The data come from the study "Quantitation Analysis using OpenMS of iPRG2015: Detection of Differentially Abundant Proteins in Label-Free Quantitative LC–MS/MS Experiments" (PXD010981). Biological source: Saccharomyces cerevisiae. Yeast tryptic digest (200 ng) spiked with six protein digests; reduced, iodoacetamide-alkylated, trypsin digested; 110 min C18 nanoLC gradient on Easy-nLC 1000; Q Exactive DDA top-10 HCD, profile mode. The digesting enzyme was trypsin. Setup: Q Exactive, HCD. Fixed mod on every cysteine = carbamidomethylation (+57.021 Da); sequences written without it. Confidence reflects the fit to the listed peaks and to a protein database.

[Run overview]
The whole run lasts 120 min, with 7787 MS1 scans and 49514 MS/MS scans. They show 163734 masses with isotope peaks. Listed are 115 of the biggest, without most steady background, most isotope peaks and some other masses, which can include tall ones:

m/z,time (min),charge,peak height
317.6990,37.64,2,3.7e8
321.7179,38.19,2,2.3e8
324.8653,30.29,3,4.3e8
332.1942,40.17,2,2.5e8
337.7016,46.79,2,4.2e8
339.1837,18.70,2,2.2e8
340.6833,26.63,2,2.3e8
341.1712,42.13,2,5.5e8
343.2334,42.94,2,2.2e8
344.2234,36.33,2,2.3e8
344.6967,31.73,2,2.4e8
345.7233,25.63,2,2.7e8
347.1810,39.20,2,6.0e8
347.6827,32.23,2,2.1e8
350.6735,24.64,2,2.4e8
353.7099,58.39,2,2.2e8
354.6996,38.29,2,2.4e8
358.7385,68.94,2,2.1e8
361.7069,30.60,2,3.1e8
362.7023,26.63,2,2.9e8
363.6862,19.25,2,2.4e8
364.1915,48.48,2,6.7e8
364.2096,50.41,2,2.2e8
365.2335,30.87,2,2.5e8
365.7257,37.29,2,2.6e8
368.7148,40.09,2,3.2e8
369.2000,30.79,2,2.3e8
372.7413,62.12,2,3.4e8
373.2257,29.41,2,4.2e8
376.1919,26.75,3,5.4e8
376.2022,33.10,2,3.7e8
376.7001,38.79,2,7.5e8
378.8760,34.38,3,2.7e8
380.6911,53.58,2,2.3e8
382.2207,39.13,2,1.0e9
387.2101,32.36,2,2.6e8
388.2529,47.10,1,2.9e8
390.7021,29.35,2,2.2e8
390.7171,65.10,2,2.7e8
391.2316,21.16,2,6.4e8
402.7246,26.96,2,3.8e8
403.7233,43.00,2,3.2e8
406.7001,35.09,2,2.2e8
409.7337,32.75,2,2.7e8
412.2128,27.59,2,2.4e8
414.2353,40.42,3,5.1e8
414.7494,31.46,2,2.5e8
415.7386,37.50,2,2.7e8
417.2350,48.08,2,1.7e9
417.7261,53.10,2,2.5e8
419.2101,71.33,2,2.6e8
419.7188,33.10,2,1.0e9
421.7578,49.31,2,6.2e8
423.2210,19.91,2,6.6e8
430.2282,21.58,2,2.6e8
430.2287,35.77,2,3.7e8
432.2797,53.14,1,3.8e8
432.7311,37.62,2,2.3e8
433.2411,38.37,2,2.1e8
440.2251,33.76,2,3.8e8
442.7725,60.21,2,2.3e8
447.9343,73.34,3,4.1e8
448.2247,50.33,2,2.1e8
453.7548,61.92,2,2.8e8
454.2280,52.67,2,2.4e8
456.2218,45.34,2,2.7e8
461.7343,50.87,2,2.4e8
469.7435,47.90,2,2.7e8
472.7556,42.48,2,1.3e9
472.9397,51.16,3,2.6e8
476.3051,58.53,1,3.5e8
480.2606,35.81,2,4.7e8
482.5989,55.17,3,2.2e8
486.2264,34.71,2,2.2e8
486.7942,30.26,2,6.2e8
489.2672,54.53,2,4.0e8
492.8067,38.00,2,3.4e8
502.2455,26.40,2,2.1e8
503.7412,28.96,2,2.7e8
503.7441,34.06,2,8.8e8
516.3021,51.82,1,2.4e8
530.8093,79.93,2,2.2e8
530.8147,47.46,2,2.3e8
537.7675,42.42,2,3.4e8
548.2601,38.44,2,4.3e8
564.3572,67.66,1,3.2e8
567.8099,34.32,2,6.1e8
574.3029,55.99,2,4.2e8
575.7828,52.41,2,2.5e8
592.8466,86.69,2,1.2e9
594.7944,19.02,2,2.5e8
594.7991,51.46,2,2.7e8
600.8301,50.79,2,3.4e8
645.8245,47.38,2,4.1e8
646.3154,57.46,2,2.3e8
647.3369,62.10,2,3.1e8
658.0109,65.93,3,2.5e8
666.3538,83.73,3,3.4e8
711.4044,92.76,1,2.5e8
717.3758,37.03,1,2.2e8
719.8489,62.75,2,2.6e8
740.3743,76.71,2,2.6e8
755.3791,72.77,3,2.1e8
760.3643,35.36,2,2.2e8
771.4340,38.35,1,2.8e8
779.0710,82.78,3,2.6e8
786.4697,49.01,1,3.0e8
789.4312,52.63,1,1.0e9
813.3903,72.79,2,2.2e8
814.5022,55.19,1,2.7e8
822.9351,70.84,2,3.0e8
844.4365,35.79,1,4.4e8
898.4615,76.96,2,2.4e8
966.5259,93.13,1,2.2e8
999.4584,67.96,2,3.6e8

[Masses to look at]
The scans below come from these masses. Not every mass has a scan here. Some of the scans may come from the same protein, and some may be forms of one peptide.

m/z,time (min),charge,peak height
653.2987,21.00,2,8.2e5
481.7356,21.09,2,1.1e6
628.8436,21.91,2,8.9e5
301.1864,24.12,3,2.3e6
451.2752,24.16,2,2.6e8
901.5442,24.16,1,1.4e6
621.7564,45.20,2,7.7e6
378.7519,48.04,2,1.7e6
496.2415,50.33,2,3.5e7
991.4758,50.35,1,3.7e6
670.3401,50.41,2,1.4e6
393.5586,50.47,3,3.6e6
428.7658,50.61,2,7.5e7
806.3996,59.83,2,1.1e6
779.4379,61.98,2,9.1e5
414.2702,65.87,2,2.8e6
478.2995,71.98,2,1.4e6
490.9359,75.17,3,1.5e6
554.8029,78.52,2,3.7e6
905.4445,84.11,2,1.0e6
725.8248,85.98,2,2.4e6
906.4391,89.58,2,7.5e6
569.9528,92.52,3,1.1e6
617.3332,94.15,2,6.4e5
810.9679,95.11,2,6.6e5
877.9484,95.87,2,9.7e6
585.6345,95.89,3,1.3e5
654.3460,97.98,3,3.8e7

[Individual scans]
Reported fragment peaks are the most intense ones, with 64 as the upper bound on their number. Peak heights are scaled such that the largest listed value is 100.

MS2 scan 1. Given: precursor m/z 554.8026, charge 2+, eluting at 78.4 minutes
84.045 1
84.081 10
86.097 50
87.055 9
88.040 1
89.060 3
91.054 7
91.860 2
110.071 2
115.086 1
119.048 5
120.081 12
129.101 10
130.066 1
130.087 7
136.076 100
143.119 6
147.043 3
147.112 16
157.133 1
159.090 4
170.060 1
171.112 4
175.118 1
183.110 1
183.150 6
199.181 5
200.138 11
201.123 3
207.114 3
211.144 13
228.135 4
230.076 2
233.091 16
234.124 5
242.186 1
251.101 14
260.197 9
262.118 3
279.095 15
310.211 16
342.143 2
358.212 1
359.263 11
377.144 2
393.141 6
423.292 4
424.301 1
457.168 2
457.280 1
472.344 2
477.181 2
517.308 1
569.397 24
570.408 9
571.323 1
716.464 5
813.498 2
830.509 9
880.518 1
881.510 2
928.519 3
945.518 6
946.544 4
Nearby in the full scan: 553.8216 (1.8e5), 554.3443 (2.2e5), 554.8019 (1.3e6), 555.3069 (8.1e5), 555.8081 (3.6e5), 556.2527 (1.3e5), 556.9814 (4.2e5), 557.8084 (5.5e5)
Leading candidate: YDNFPIVLK
Reliability: 99%
Fragment assignments: immonium Y 136.076, immonium L/I 86.097, y5 569.397, y1 147.112, int. PIV 310.211, b2 279.095, a2 251.101, int. PI 211.144, immonium F 120.081, y3 359.263, immonium K-NH3 84.081, y1-H2O 129.101, immonium N 87.055, y2 260.197, y7 830.509, y1-NH3 130.087, int. PI-CO 183.150, b3 393.141, y8 945.518, int. NF-CO 234.124, y6 716.464, int. PIVL 423.292, int. NF 262.118, y8-NH3 928.519, y4 472.344, int. DN 230.076, int. DNF 377.144, int. FPIV 457.280, y2-H2O 242.186, int. FPI 358.212, immonium D 88.040

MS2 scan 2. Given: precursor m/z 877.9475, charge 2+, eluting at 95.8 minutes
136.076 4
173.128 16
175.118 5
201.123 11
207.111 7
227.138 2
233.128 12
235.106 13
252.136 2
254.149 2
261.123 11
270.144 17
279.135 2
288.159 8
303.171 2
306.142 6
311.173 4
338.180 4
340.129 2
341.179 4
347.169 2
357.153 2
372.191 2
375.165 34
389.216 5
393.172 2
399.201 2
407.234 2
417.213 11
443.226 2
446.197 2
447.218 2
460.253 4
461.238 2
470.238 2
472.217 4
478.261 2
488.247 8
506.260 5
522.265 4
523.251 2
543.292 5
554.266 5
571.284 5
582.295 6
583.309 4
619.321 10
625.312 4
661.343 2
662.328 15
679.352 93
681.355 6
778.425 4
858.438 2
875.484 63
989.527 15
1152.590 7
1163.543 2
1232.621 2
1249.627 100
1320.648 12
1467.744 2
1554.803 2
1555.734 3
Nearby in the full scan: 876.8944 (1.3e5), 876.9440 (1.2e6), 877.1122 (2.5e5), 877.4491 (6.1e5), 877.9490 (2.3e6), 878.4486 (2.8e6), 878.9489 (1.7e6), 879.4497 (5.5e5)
Leading candidate: SLSFAPYNPVPPFYR
Reliability: 99%
Fragment assignments: y10 1249.627, y5 679.352, y7 875.484, int. PYN 375.165, b3-H2O 270.144, a2 173.128, y8 989.527, y5-NH3 662.328, int. SF 235.106, y11 1320.648, int. PY-CO 233.128, b2 201.123, int. PY 261.123, b4-H2O 417.213, b3 288.159, b5-H2O 488.247, int. SF-CO 207.111, y9 1152.590, int. SFA 306.142, y4 582.295, y1 175.118, int. PYNPV 571.284, b5 506.260, y2 338.180, y10++ 625.312, y6 778.425, int. PYNP 472.217, immonium Y 136.076, int. NPV 311.173, y7-NH3 858.438, y12 1467.744, y13 1554.803, y10-NH3 1232.621

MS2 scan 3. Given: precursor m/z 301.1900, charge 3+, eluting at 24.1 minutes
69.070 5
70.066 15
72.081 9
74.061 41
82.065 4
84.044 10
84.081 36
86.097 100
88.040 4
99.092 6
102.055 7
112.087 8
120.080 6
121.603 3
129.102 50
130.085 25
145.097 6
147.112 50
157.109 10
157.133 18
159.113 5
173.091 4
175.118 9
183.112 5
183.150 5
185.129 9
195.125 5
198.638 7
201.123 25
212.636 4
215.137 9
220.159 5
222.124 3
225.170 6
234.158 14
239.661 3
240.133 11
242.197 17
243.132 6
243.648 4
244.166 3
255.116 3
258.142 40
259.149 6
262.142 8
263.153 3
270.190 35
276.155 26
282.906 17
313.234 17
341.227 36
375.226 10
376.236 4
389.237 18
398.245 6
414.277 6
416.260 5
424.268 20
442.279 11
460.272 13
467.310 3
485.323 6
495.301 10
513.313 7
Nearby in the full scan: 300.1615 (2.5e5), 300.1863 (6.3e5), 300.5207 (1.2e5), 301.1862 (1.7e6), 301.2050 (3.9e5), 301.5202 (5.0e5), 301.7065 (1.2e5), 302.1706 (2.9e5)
Leading candidate: RIATAIEK
Reliability: 90%
Fragment assignments: immonium L/I 86.097, y1-H2O 129.102, y1 147.112, y1++ 74.061, y2-H2O 258.142, immonium K-NH3 84.081, b3 341.227, b2 270.190, y2 276.155, y1-NH3 130.085, b4-H2O 424.268, y3 389.237, int. IA-CO 157.133, a3 313.234, a2 242.197, y4 460.272, b4 442.279, b5-H2O 495.301, immonium E-H2O 84.044, int. IE-CO 215.137, int. IA 185.129, immonium R-NH3 112.087, b5 513.313, immonium E 102.055, int. AT-CO 145.097, int. IE 243.132, y3++ 195.125, b4-H2O++ 212.636, int. AT 173.091, y4-NH3++ 222.124

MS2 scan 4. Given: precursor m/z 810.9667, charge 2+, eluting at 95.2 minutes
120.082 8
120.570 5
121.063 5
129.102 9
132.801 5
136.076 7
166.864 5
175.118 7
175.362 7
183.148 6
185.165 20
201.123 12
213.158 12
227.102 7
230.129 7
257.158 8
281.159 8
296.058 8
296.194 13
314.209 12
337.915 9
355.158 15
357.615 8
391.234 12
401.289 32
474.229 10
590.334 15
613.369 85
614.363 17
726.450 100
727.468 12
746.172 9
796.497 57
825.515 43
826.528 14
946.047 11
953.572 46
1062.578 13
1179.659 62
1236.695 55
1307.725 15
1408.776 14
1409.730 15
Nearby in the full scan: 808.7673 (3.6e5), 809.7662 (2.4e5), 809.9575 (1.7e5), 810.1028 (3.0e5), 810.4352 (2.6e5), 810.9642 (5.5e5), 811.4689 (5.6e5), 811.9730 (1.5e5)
Leading candidate: LVTAGPEQVLPDLIR
Reliability: 99%
Fragment assignments: y6 726.450, y5 613.369, y10 1179.659, y11 1236.695, y8 953.572, y7 825.515, y3 401.289, a2 185.165, int. PEQ 355.158, y12 1307.725, y10++ 590.334, y13 1408.776, b3-H2O 296.194, b2 213.158, int. VT 201.123, b3 314.209, int. PE 227.102, y1 175.118

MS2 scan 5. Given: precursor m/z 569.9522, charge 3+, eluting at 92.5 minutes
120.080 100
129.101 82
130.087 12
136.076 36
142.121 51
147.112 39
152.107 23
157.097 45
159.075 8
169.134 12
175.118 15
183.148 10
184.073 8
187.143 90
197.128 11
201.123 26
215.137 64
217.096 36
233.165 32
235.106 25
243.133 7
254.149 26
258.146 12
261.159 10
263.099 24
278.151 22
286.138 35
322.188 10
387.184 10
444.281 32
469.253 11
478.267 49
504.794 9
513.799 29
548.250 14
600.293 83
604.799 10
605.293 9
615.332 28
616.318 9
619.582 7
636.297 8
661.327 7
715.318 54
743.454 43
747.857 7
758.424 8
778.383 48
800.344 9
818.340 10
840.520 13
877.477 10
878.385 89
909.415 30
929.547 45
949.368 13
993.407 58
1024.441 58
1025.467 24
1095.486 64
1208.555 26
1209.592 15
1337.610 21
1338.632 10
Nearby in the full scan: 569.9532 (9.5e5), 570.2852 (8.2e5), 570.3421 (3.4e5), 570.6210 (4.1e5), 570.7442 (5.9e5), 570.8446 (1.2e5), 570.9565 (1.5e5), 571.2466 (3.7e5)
Leading candidate: LTGVELADMYHSLMK
Reliability: 99%
Fragment assignments: a2 187.143, y1-H2O 129.101, y9 1095.486, b2 215.137, y8 1024.441, y4 478.267, y6 778.383, y1 147.112, immonium Y 136.076, int. GVE 286.138, y7 909.415, y5 615.332, b3-H2O 254.149, y10 1208.555, y2 278.151, y11 1337.610, y9++ 548.250, y1-NH3 130.087, b2-H2O 197.128, y10++ 604.799, int. TGVE 387.184

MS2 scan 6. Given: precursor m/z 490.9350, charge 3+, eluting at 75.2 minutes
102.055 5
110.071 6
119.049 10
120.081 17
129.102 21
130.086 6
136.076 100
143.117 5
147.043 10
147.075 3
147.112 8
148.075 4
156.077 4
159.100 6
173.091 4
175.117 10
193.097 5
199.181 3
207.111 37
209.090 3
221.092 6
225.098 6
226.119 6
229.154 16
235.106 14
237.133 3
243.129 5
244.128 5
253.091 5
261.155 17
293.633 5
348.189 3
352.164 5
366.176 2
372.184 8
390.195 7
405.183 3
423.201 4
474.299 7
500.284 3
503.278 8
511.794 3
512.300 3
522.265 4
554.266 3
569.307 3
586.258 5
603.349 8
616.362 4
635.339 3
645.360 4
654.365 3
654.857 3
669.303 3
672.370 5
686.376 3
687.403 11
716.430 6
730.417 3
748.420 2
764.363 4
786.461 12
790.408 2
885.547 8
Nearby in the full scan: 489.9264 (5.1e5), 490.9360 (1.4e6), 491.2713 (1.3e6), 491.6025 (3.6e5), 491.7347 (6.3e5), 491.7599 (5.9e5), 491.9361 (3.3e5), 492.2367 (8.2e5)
Leading candidate: no peptide assigned

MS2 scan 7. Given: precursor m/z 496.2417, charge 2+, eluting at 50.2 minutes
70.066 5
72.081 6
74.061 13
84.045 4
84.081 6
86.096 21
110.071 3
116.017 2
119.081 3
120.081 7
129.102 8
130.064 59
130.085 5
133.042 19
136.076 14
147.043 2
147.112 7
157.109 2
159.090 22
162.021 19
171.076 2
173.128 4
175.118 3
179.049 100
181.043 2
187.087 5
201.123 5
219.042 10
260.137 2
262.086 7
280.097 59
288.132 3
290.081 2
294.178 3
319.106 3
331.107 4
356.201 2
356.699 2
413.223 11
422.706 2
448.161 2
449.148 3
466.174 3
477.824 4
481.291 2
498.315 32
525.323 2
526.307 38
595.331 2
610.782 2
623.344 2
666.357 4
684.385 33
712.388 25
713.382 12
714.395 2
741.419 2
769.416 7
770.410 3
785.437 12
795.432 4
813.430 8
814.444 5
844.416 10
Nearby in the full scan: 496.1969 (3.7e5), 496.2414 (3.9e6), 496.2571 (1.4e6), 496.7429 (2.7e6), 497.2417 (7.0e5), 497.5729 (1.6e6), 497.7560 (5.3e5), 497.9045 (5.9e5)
Leading candidate: RGAAGIWTC
Reliability: 99%
Fragment assignments: y1 179.049, y2 280.097, b6 526.307, a6 498.315, b7 712.388, immonium W 159.090, immonium L/I 86.096, immonium C(cam) 133.042, immonium T 74.061, a8 785.437, b5 413.223, b8 813.430, y2-H2O 262.086, b8-H2O 795.432, int. WT 288.132, y3 466.174, y3-H2O 448.161, b7++ 356.699, b4 356.201, int. WT-CO 260.137

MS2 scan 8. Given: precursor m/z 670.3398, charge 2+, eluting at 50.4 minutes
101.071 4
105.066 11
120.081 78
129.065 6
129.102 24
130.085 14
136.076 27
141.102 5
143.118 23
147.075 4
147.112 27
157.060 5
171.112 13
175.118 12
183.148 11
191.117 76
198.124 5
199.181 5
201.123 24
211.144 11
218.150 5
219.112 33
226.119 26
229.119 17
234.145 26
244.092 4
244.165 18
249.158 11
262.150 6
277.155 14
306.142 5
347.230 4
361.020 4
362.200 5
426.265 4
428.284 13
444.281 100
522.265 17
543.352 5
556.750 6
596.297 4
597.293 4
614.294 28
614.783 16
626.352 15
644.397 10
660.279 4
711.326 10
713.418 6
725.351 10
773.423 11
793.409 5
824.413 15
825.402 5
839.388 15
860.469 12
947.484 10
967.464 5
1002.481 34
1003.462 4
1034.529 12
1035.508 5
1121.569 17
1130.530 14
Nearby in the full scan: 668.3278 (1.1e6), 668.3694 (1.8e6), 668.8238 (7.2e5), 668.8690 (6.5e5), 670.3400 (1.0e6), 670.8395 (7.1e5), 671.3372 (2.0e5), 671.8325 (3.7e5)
Leading candidate: AFSSSSETVPLSK
Reliability: 99%
Fragment assignments: y4 444.281, immonium F 120.081, a2 191.117, b2 219.112, y1 147.112, y2 234.145, y1-H2O 129.102, int. TV 201.123, y11 1121.569, y1-NH3 130.085, y8 860.469, y10 1034.529, int. PL-CO 183.148, int. PL 211.144, y6 644.397, y5 543.352, b3 306.142, y4-H2O 426.265, y3 347.230

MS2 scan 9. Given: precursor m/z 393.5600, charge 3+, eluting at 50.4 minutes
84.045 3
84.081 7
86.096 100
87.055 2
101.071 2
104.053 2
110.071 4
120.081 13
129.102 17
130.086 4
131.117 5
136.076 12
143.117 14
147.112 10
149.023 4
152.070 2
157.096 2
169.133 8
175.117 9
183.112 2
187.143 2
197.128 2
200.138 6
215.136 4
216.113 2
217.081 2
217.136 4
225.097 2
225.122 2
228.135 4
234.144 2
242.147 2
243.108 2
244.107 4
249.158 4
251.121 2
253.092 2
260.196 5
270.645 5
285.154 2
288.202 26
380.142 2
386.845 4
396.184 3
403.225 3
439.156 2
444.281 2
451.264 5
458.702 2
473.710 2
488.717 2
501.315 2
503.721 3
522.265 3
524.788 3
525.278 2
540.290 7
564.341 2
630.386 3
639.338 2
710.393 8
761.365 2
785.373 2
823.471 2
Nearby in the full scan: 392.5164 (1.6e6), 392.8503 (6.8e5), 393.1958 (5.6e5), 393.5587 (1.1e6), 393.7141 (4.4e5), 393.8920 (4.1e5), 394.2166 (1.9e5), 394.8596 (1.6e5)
Leading candidate: IQNLGIHDIR
Reliability: 99%
Fragment assignments: immonium L/I 86.096, y2 288.202, y1 175.117, y6 710.393, y4 540.290, y4++ 270.645, b4-H2O 451.264, immonium H 110.071, immonium Q-NH3 84.045, y3 403.225, y4-H2O 522.265, int. HD 253.092, int. NLG 285.154, immonium Q 101.071, immonium N 87.055, int. QN 243.108, y7 823.471, b2-NH3 225.122, int. HD-CO 225.097, b2 242.147

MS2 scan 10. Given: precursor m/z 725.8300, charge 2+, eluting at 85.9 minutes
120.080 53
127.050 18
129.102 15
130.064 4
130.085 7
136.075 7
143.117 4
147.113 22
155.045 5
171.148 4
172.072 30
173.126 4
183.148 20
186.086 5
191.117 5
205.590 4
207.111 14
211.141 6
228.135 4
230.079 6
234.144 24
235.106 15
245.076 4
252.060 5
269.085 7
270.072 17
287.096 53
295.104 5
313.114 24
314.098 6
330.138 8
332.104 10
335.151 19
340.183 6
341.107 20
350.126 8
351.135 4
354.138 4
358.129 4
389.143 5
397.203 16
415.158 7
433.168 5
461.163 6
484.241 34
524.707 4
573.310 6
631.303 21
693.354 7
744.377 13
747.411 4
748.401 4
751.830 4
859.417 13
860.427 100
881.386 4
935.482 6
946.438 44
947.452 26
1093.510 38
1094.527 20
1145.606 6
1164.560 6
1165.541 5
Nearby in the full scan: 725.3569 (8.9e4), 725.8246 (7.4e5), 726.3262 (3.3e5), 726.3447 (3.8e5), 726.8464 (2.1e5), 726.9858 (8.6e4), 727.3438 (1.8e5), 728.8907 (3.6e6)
Leading candidate: GNDAFSDLFSYSK
Reliability: 90%
Fragment assignments: b3 287.096, immonium F 120.080, y8 946.438, y9 1093.510, y4 484.241, b2 172.072, y2 234.144, y1 147.113, y5 631.303, b4-NH3 341.107, b3-NH3 270.072, y3 397.203, int. FS 235.106, y1-H2O 129.102, int. FS-CO 207.111, y7 859.417, y6 744.377, a4 330.138, y1-NH3 130.085, b3-H2O 269.085, immonium Y 136.075, y10 1164.560, b2-NH3 155.045, b4 358.129

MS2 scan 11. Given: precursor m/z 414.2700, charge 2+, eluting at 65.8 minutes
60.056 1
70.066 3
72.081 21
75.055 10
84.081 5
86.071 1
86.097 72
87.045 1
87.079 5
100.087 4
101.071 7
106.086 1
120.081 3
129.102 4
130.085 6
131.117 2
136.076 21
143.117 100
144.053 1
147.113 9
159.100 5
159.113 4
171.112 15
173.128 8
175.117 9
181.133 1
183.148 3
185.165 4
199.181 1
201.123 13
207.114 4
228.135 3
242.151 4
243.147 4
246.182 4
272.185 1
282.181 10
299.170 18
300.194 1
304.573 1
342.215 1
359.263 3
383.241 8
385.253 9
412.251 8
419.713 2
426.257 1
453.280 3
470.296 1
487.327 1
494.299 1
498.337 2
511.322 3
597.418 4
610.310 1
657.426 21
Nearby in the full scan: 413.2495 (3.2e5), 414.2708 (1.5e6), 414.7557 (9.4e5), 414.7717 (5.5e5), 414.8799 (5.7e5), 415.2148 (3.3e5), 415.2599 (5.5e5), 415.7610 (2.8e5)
Leading candidate: GIGLQLVK
Reliability: 99%
Fragment assignments: a2 143.117, immonium L/I 86.097, y6 657.426, immonium V 72.081, int. GLQ 299.170, b2 171.112, y1 147.113, immonium Q 101.071, y1-NH3 130.085, immonium K-NH3 84.081, int. LQ 242.151, y1-H2O 129.102, y2 246.182, y3 359.263, b3 228.135, y4 487.327, y4-NH3 470.296

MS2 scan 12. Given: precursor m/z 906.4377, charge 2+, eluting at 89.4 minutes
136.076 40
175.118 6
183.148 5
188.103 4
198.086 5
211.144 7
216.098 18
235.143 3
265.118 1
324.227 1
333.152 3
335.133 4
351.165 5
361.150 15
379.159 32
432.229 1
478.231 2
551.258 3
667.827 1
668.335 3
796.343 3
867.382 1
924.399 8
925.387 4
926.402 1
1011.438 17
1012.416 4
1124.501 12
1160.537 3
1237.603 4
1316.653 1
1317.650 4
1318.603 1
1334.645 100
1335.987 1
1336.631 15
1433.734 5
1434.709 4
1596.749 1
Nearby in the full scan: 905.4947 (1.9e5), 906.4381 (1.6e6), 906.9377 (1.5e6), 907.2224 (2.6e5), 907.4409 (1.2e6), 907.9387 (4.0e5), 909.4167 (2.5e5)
Leading candidate: NTYVPILSGANMNFDR
Reliability: 99%
Fragment assignments: y12 1334.645, immonium Y 136.076, b3 379.159, b2 216.098, y9 1011.438, b3-H2O 361.150, y10 1124.501, y8 924.399, int. PI 211.144, y1 175.118, a3 351.165, int. PI-CO 183.148, b2-H2O 198.086, y13 1433.734, y11 1237.603, y12-NH3 1317.650, a2 188.103, y4 551.258, y6 796.343, b4 478.231, int. PIL 324.227, int. TY 265.118, y7 867.382, y12++ 667.827, y12-H2O 1316.653

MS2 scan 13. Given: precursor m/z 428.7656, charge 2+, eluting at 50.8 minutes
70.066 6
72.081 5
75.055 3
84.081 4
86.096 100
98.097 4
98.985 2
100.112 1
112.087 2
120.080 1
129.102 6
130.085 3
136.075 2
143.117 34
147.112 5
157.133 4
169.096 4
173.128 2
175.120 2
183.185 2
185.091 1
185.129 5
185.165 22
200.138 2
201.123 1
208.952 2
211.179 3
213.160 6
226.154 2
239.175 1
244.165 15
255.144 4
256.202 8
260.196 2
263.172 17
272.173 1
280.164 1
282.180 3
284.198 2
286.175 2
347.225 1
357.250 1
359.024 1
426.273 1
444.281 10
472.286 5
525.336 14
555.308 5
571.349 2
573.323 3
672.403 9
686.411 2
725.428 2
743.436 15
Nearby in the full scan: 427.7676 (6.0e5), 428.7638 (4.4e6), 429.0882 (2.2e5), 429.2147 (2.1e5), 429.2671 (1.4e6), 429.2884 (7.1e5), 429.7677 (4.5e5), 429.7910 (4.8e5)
Leading candidate: IKETLPR
Reliability: 45%
Fragment assignments: immonium L/I 86.096, y6 743.436, a4 444.281, immonium P 70.066, b4 472.286, y2-NH3 255.144, immonium K-NH3 84.081, y6-H2O 725.428, immonium R-NH3 112.087, y1 175.120, y2 272.173

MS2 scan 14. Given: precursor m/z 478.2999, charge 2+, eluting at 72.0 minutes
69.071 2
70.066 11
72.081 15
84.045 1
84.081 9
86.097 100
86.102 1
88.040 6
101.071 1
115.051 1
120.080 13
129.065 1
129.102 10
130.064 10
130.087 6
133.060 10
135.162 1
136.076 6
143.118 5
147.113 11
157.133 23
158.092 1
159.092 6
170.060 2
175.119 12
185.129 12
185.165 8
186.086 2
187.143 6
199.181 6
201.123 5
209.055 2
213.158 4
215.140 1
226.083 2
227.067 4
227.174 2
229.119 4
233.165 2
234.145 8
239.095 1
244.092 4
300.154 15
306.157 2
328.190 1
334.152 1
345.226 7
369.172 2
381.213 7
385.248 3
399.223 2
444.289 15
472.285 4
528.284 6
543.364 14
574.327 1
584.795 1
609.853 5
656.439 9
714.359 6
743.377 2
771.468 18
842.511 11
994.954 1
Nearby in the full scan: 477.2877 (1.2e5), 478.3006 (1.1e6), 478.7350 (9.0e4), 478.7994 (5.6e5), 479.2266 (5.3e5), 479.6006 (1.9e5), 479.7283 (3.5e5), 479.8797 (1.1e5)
Leading candidate: IADLVVGLR
Reliability: 99%
Fragment assignments: immonium L/I 86.097, a2 157.133, y7 771.468, immonium V 72.081, b3 300.154, y4 444.289, y5 543.364, y1 175.119, b2 185.129, y8 842.511, y6 656.439, y3 345.226, immonium D 88.040, int. DL-CO 201.123, int. DL 229.119, int. ADLV 399.223, int. DLV 328.190, y1-NH3 158.092

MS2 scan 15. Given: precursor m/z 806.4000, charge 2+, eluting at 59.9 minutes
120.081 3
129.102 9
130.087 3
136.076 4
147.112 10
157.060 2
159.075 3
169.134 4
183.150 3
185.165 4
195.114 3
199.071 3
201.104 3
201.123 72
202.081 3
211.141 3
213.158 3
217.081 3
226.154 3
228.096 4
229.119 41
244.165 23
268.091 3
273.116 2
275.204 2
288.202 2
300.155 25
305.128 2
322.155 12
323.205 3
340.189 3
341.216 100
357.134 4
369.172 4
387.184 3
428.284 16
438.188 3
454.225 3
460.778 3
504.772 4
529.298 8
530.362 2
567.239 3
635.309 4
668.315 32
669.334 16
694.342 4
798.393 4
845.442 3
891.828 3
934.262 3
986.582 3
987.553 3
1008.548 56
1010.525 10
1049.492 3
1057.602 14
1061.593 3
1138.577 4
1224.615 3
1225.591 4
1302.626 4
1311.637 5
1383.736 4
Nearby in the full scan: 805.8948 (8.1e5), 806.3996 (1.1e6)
Leading candidate: unidentified

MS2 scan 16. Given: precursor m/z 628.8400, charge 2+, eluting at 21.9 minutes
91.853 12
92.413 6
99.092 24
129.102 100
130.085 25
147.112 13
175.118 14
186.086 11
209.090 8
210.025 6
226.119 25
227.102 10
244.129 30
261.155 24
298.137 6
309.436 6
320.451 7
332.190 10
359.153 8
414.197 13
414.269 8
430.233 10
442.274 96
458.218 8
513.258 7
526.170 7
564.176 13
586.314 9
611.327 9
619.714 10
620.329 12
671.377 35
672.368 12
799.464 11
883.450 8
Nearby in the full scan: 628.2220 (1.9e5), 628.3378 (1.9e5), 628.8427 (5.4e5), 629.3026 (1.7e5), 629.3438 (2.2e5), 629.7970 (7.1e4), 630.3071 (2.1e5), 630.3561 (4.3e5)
Leading candidate: KDDVKPELANK
Reliability: 90%
Fragment assignments: y1-H2O 129.102, y6 671.377, b2 244.129, b2-H2O 226.119, y1-NH3 130.085, y2 261.155, y1 147.112, precursor-NH3++ 620.329, y7 799.464, y3 332.190, b2-NH3 227.102, b5 586.314, b4 458.218, b3 359.153

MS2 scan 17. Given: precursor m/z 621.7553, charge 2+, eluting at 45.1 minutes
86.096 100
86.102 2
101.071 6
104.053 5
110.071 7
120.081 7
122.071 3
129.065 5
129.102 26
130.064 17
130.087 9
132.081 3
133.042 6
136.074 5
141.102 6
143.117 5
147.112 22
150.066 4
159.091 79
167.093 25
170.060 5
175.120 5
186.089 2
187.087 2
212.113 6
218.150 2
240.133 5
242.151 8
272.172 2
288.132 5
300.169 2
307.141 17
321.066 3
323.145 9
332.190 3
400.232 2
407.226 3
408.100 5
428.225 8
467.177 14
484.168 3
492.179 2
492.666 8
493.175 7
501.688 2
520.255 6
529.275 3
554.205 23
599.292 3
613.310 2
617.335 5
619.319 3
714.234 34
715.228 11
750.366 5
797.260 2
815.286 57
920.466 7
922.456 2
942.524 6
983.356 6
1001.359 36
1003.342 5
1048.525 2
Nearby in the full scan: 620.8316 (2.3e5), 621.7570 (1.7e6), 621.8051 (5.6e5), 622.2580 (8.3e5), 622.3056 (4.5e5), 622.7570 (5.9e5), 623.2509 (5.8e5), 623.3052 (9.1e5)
Leading candidate: AGIWTCSCCK
Reliability: 99%
Fragment assignments: immonium L/I 86.096, immonium W 159.091, y6 815.286, y7 1001.359, y5 714.234, y1-H2O 129.102, y4 554.205, y1 147.112, y2 307.141, y3 467.177, y1-NH3 130.087, b4 428.225, y7-NH3++ 492.666, b3 242.151, y7-H2O 983.356, a2 101.071, immonium C(cam) 133.042, int. CSC 408.100, b2 129.065, int. WT 288.132, b5 529.275, int. CC 321.066, int. IW 300.169, a4 400.232, y7-H2O++ 492.179

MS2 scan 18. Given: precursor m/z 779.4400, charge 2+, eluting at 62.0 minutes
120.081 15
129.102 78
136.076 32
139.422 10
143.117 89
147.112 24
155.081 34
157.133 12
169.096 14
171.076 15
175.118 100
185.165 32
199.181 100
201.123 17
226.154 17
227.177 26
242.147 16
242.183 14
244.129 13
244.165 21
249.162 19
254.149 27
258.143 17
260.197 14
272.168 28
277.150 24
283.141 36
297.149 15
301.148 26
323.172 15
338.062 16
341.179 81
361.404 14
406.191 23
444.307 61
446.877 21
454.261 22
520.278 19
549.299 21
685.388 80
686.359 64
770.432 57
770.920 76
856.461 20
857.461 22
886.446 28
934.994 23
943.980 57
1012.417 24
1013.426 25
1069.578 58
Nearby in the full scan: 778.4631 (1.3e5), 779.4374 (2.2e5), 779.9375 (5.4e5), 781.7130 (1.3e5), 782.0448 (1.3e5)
Leading candidate: none found

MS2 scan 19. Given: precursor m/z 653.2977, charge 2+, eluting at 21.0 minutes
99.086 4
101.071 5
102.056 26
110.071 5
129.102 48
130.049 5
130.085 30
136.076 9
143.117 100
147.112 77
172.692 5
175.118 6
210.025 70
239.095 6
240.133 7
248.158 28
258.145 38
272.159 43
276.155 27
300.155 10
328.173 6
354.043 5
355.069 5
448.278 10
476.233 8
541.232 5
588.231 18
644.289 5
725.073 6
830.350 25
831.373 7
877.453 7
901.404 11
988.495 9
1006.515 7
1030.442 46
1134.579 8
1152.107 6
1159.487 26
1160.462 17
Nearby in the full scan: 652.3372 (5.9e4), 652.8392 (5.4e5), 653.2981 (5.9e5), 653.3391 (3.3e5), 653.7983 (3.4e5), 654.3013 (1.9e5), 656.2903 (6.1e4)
Leading candidate: SNRDDLEAEEK
Reliability: 99%
Fragment assignments: y1 147.112, y1-H2O 129.102, b9 1030.442, y2-H2O 258.145, y1-NH3 130.085, y2 276.155, b10 1159.487, immonium E 102.056, b7 830.350, b5 588.231, b8 901.404, y4 476.233, precursor-H2O++ 644.289

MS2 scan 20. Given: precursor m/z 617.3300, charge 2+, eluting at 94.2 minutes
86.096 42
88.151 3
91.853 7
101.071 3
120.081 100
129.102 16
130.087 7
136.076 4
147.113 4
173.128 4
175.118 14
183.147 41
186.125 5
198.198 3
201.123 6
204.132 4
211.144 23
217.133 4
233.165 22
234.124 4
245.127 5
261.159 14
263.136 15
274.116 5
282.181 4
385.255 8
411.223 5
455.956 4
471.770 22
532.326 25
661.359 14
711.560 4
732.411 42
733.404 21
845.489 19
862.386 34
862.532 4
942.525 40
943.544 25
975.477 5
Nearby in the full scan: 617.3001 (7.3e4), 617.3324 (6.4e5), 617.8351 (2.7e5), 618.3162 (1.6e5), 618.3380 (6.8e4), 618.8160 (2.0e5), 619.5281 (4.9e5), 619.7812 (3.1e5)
Leading candidate: GSFPLAEFPLR
Reliability: 90%
Fragment assignments: immonium F 120.081, y6 732.411, immonium L/I 86.096, int. PL-CO 183.147, y8 942.525, y4 532.326, int. PL 211.144, y8++ 471.770, y7 845.489, y1 175.118, y5 661.359, y3 385.255, b3-H2O 274.116, int. FP 245.127, int. PLAE 411.223, int. PLA 282.181, int. FP-CO 217.133

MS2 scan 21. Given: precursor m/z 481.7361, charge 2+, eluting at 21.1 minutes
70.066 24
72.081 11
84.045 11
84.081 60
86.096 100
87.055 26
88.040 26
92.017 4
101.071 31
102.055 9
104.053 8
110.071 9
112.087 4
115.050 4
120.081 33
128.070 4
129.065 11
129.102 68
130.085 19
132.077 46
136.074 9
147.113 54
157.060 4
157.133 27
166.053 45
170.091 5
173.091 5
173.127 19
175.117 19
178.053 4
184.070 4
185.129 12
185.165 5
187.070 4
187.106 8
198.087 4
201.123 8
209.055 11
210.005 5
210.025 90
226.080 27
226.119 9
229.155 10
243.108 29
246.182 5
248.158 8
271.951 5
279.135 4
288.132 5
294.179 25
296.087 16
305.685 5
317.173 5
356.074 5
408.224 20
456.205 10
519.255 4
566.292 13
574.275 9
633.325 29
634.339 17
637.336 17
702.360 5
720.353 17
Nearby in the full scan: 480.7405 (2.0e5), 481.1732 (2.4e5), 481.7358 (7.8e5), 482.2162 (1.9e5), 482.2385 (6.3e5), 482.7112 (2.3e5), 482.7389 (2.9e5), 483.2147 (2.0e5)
Leading candidate: NQSPQNFK
Reliability: 99%
Fragment assignments: y1-H2O 129.102, immonium K-NH3 84.081, y1 147.113, immonium F 120.081, immonium Q 101.071, y5 633.325, b2 243.108, b2-NH3 226.080, a1 87.055, y2 294.179, immonium P 70.066, y3 408.224, y1-NH3 130.085, immonium Q-NH3 84.045, y5++ 317.173, y6-H2O 702.360, y4-NH3 519.255

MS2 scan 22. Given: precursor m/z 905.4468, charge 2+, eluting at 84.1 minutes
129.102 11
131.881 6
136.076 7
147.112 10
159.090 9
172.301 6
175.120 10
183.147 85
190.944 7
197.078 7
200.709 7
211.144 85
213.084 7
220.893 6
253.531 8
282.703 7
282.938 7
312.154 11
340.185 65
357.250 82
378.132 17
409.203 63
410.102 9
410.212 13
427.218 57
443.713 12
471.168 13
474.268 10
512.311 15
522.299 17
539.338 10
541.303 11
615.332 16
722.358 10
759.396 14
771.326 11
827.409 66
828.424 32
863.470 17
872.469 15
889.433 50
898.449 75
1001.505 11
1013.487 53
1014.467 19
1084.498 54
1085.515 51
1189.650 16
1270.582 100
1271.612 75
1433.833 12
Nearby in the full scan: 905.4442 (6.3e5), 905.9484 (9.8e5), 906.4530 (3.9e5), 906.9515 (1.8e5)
Leading candidate: PLESIWADAPDEEPIK
Reliability: 99%
Fragment assignments: y11 1270.582, b2 211.144, a2 183.147, y3 357.250, y8 898.449, y7 827.409, b3 340.185, b4-H2O 409.203, b4 427.218, y5 615.332, int. PDEE 471.168, y1-H2O 129.102, y1 147.112, immonium W 159.090

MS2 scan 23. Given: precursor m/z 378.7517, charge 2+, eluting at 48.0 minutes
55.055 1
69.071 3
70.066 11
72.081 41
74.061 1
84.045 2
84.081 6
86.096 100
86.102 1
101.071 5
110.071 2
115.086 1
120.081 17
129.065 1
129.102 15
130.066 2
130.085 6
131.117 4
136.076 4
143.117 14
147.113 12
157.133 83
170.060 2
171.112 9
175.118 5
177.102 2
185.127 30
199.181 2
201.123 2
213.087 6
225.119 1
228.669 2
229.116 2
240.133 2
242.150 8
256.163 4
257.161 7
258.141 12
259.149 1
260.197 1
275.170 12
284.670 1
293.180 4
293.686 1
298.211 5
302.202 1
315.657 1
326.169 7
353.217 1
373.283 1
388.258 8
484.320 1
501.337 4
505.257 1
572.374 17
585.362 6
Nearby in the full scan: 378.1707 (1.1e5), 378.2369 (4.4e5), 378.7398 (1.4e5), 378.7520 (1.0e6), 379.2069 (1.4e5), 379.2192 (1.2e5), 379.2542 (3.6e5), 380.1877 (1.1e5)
Leading candidate: AIALIQK
Reliability: 99%
Fragment assignments: immonium L/I 86.096, a2 157.133, b2 185.127, y5 572.374, y1-H2O 129.102, y1 147.113, y2-NH3 258.141, y2 275.170, int. IQ 242.150, y3 388.258, y2-H2O 257.161, immonium K-NH3 84.081, y1-NH3 130.085, int. IAL 298.211, immonium Q 101.071, y4 501.337, b3 256.163, immonium Q-NH3 84.045, y4-NH3 484.320

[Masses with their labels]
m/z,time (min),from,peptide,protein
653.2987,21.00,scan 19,SNRDDLEAEEK,YLR257W
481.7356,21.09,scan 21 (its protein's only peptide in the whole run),NQSPQNFK,LSM12 (rests on one peptide)
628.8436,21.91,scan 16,KDDVKPELANK,CLU1
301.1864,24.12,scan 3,RIATAIEK,ENO2 (or a close relative)
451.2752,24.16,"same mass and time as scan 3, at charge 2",RIATAIEK,ENO2 (or a close relative)
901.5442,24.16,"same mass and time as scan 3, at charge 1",RIATAIEK,ENO2 (or a close relative)
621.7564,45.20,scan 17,AGIWTCSCCK,RPL43A
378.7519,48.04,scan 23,AIALIQK,TAF4
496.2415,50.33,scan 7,RGAAGIWTC,RPL43A
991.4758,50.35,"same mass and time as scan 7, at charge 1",RGAAGIWTC,RPL43A
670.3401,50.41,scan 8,AFSSSSETVPLSK,WHI4
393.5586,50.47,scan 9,IQNLGIHDIR,ENT5
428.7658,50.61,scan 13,IKETLPR (only a guess),"GFD1, if the peptide is right"
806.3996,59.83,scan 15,no label,-
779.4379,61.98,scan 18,no label,-
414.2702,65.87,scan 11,GIGLQLVK,IRC24
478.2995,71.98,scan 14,IADLVVGLR,ENO2 (or a close relative)
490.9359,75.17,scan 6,no label,-
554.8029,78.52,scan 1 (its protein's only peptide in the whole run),YDNFPIVLK,YPS1 (rests on one peptide)
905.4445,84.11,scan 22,PLESIWADAPDEEPIK,GFD1
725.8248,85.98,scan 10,GNDAFSDLFSYSK,ENT5
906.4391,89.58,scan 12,NTYVPILSGANMNFDR,ILV1
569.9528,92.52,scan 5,LTGVELADMYHSLMK,ENO2
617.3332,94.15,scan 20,GSFPLAEFPLR,CDC4
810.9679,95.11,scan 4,LVTAGPEQVLPDLIR,PSY4
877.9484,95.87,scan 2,SLSFAPYNPVPPFYR,CLU1
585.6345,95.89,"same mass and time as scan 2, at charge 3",SLSFAPYNPVPPFYR,CLU1
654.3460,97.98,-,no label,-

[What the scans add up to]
- Scans 2 and 16: 2 peptides of Clustered mitochondria protein 1 (CLU1, Q03690). These scans cover residues 219-233 and 1236-1246 of its 1277 residues.
- Scans 3, 5 and 14: 3 peptides of Enolase 2 (ENO2, P00925). These scans cover residues 274-288, 330-337 and 384-392 of its 437 residues. 2 of the peptides could also come from a close relative.
- Scans 7 and 17: 2 peptides of Large ribosomal subunit protein eL43A (RPL43A, P0CX25). These scans cover residues 49-61 of its 92 residues.
- Scans 9 and 10: 2 peptides of Epsin-5 (ENT5, Q03769). These scans cover residues 8-17 and 396-408 of its 411 residues.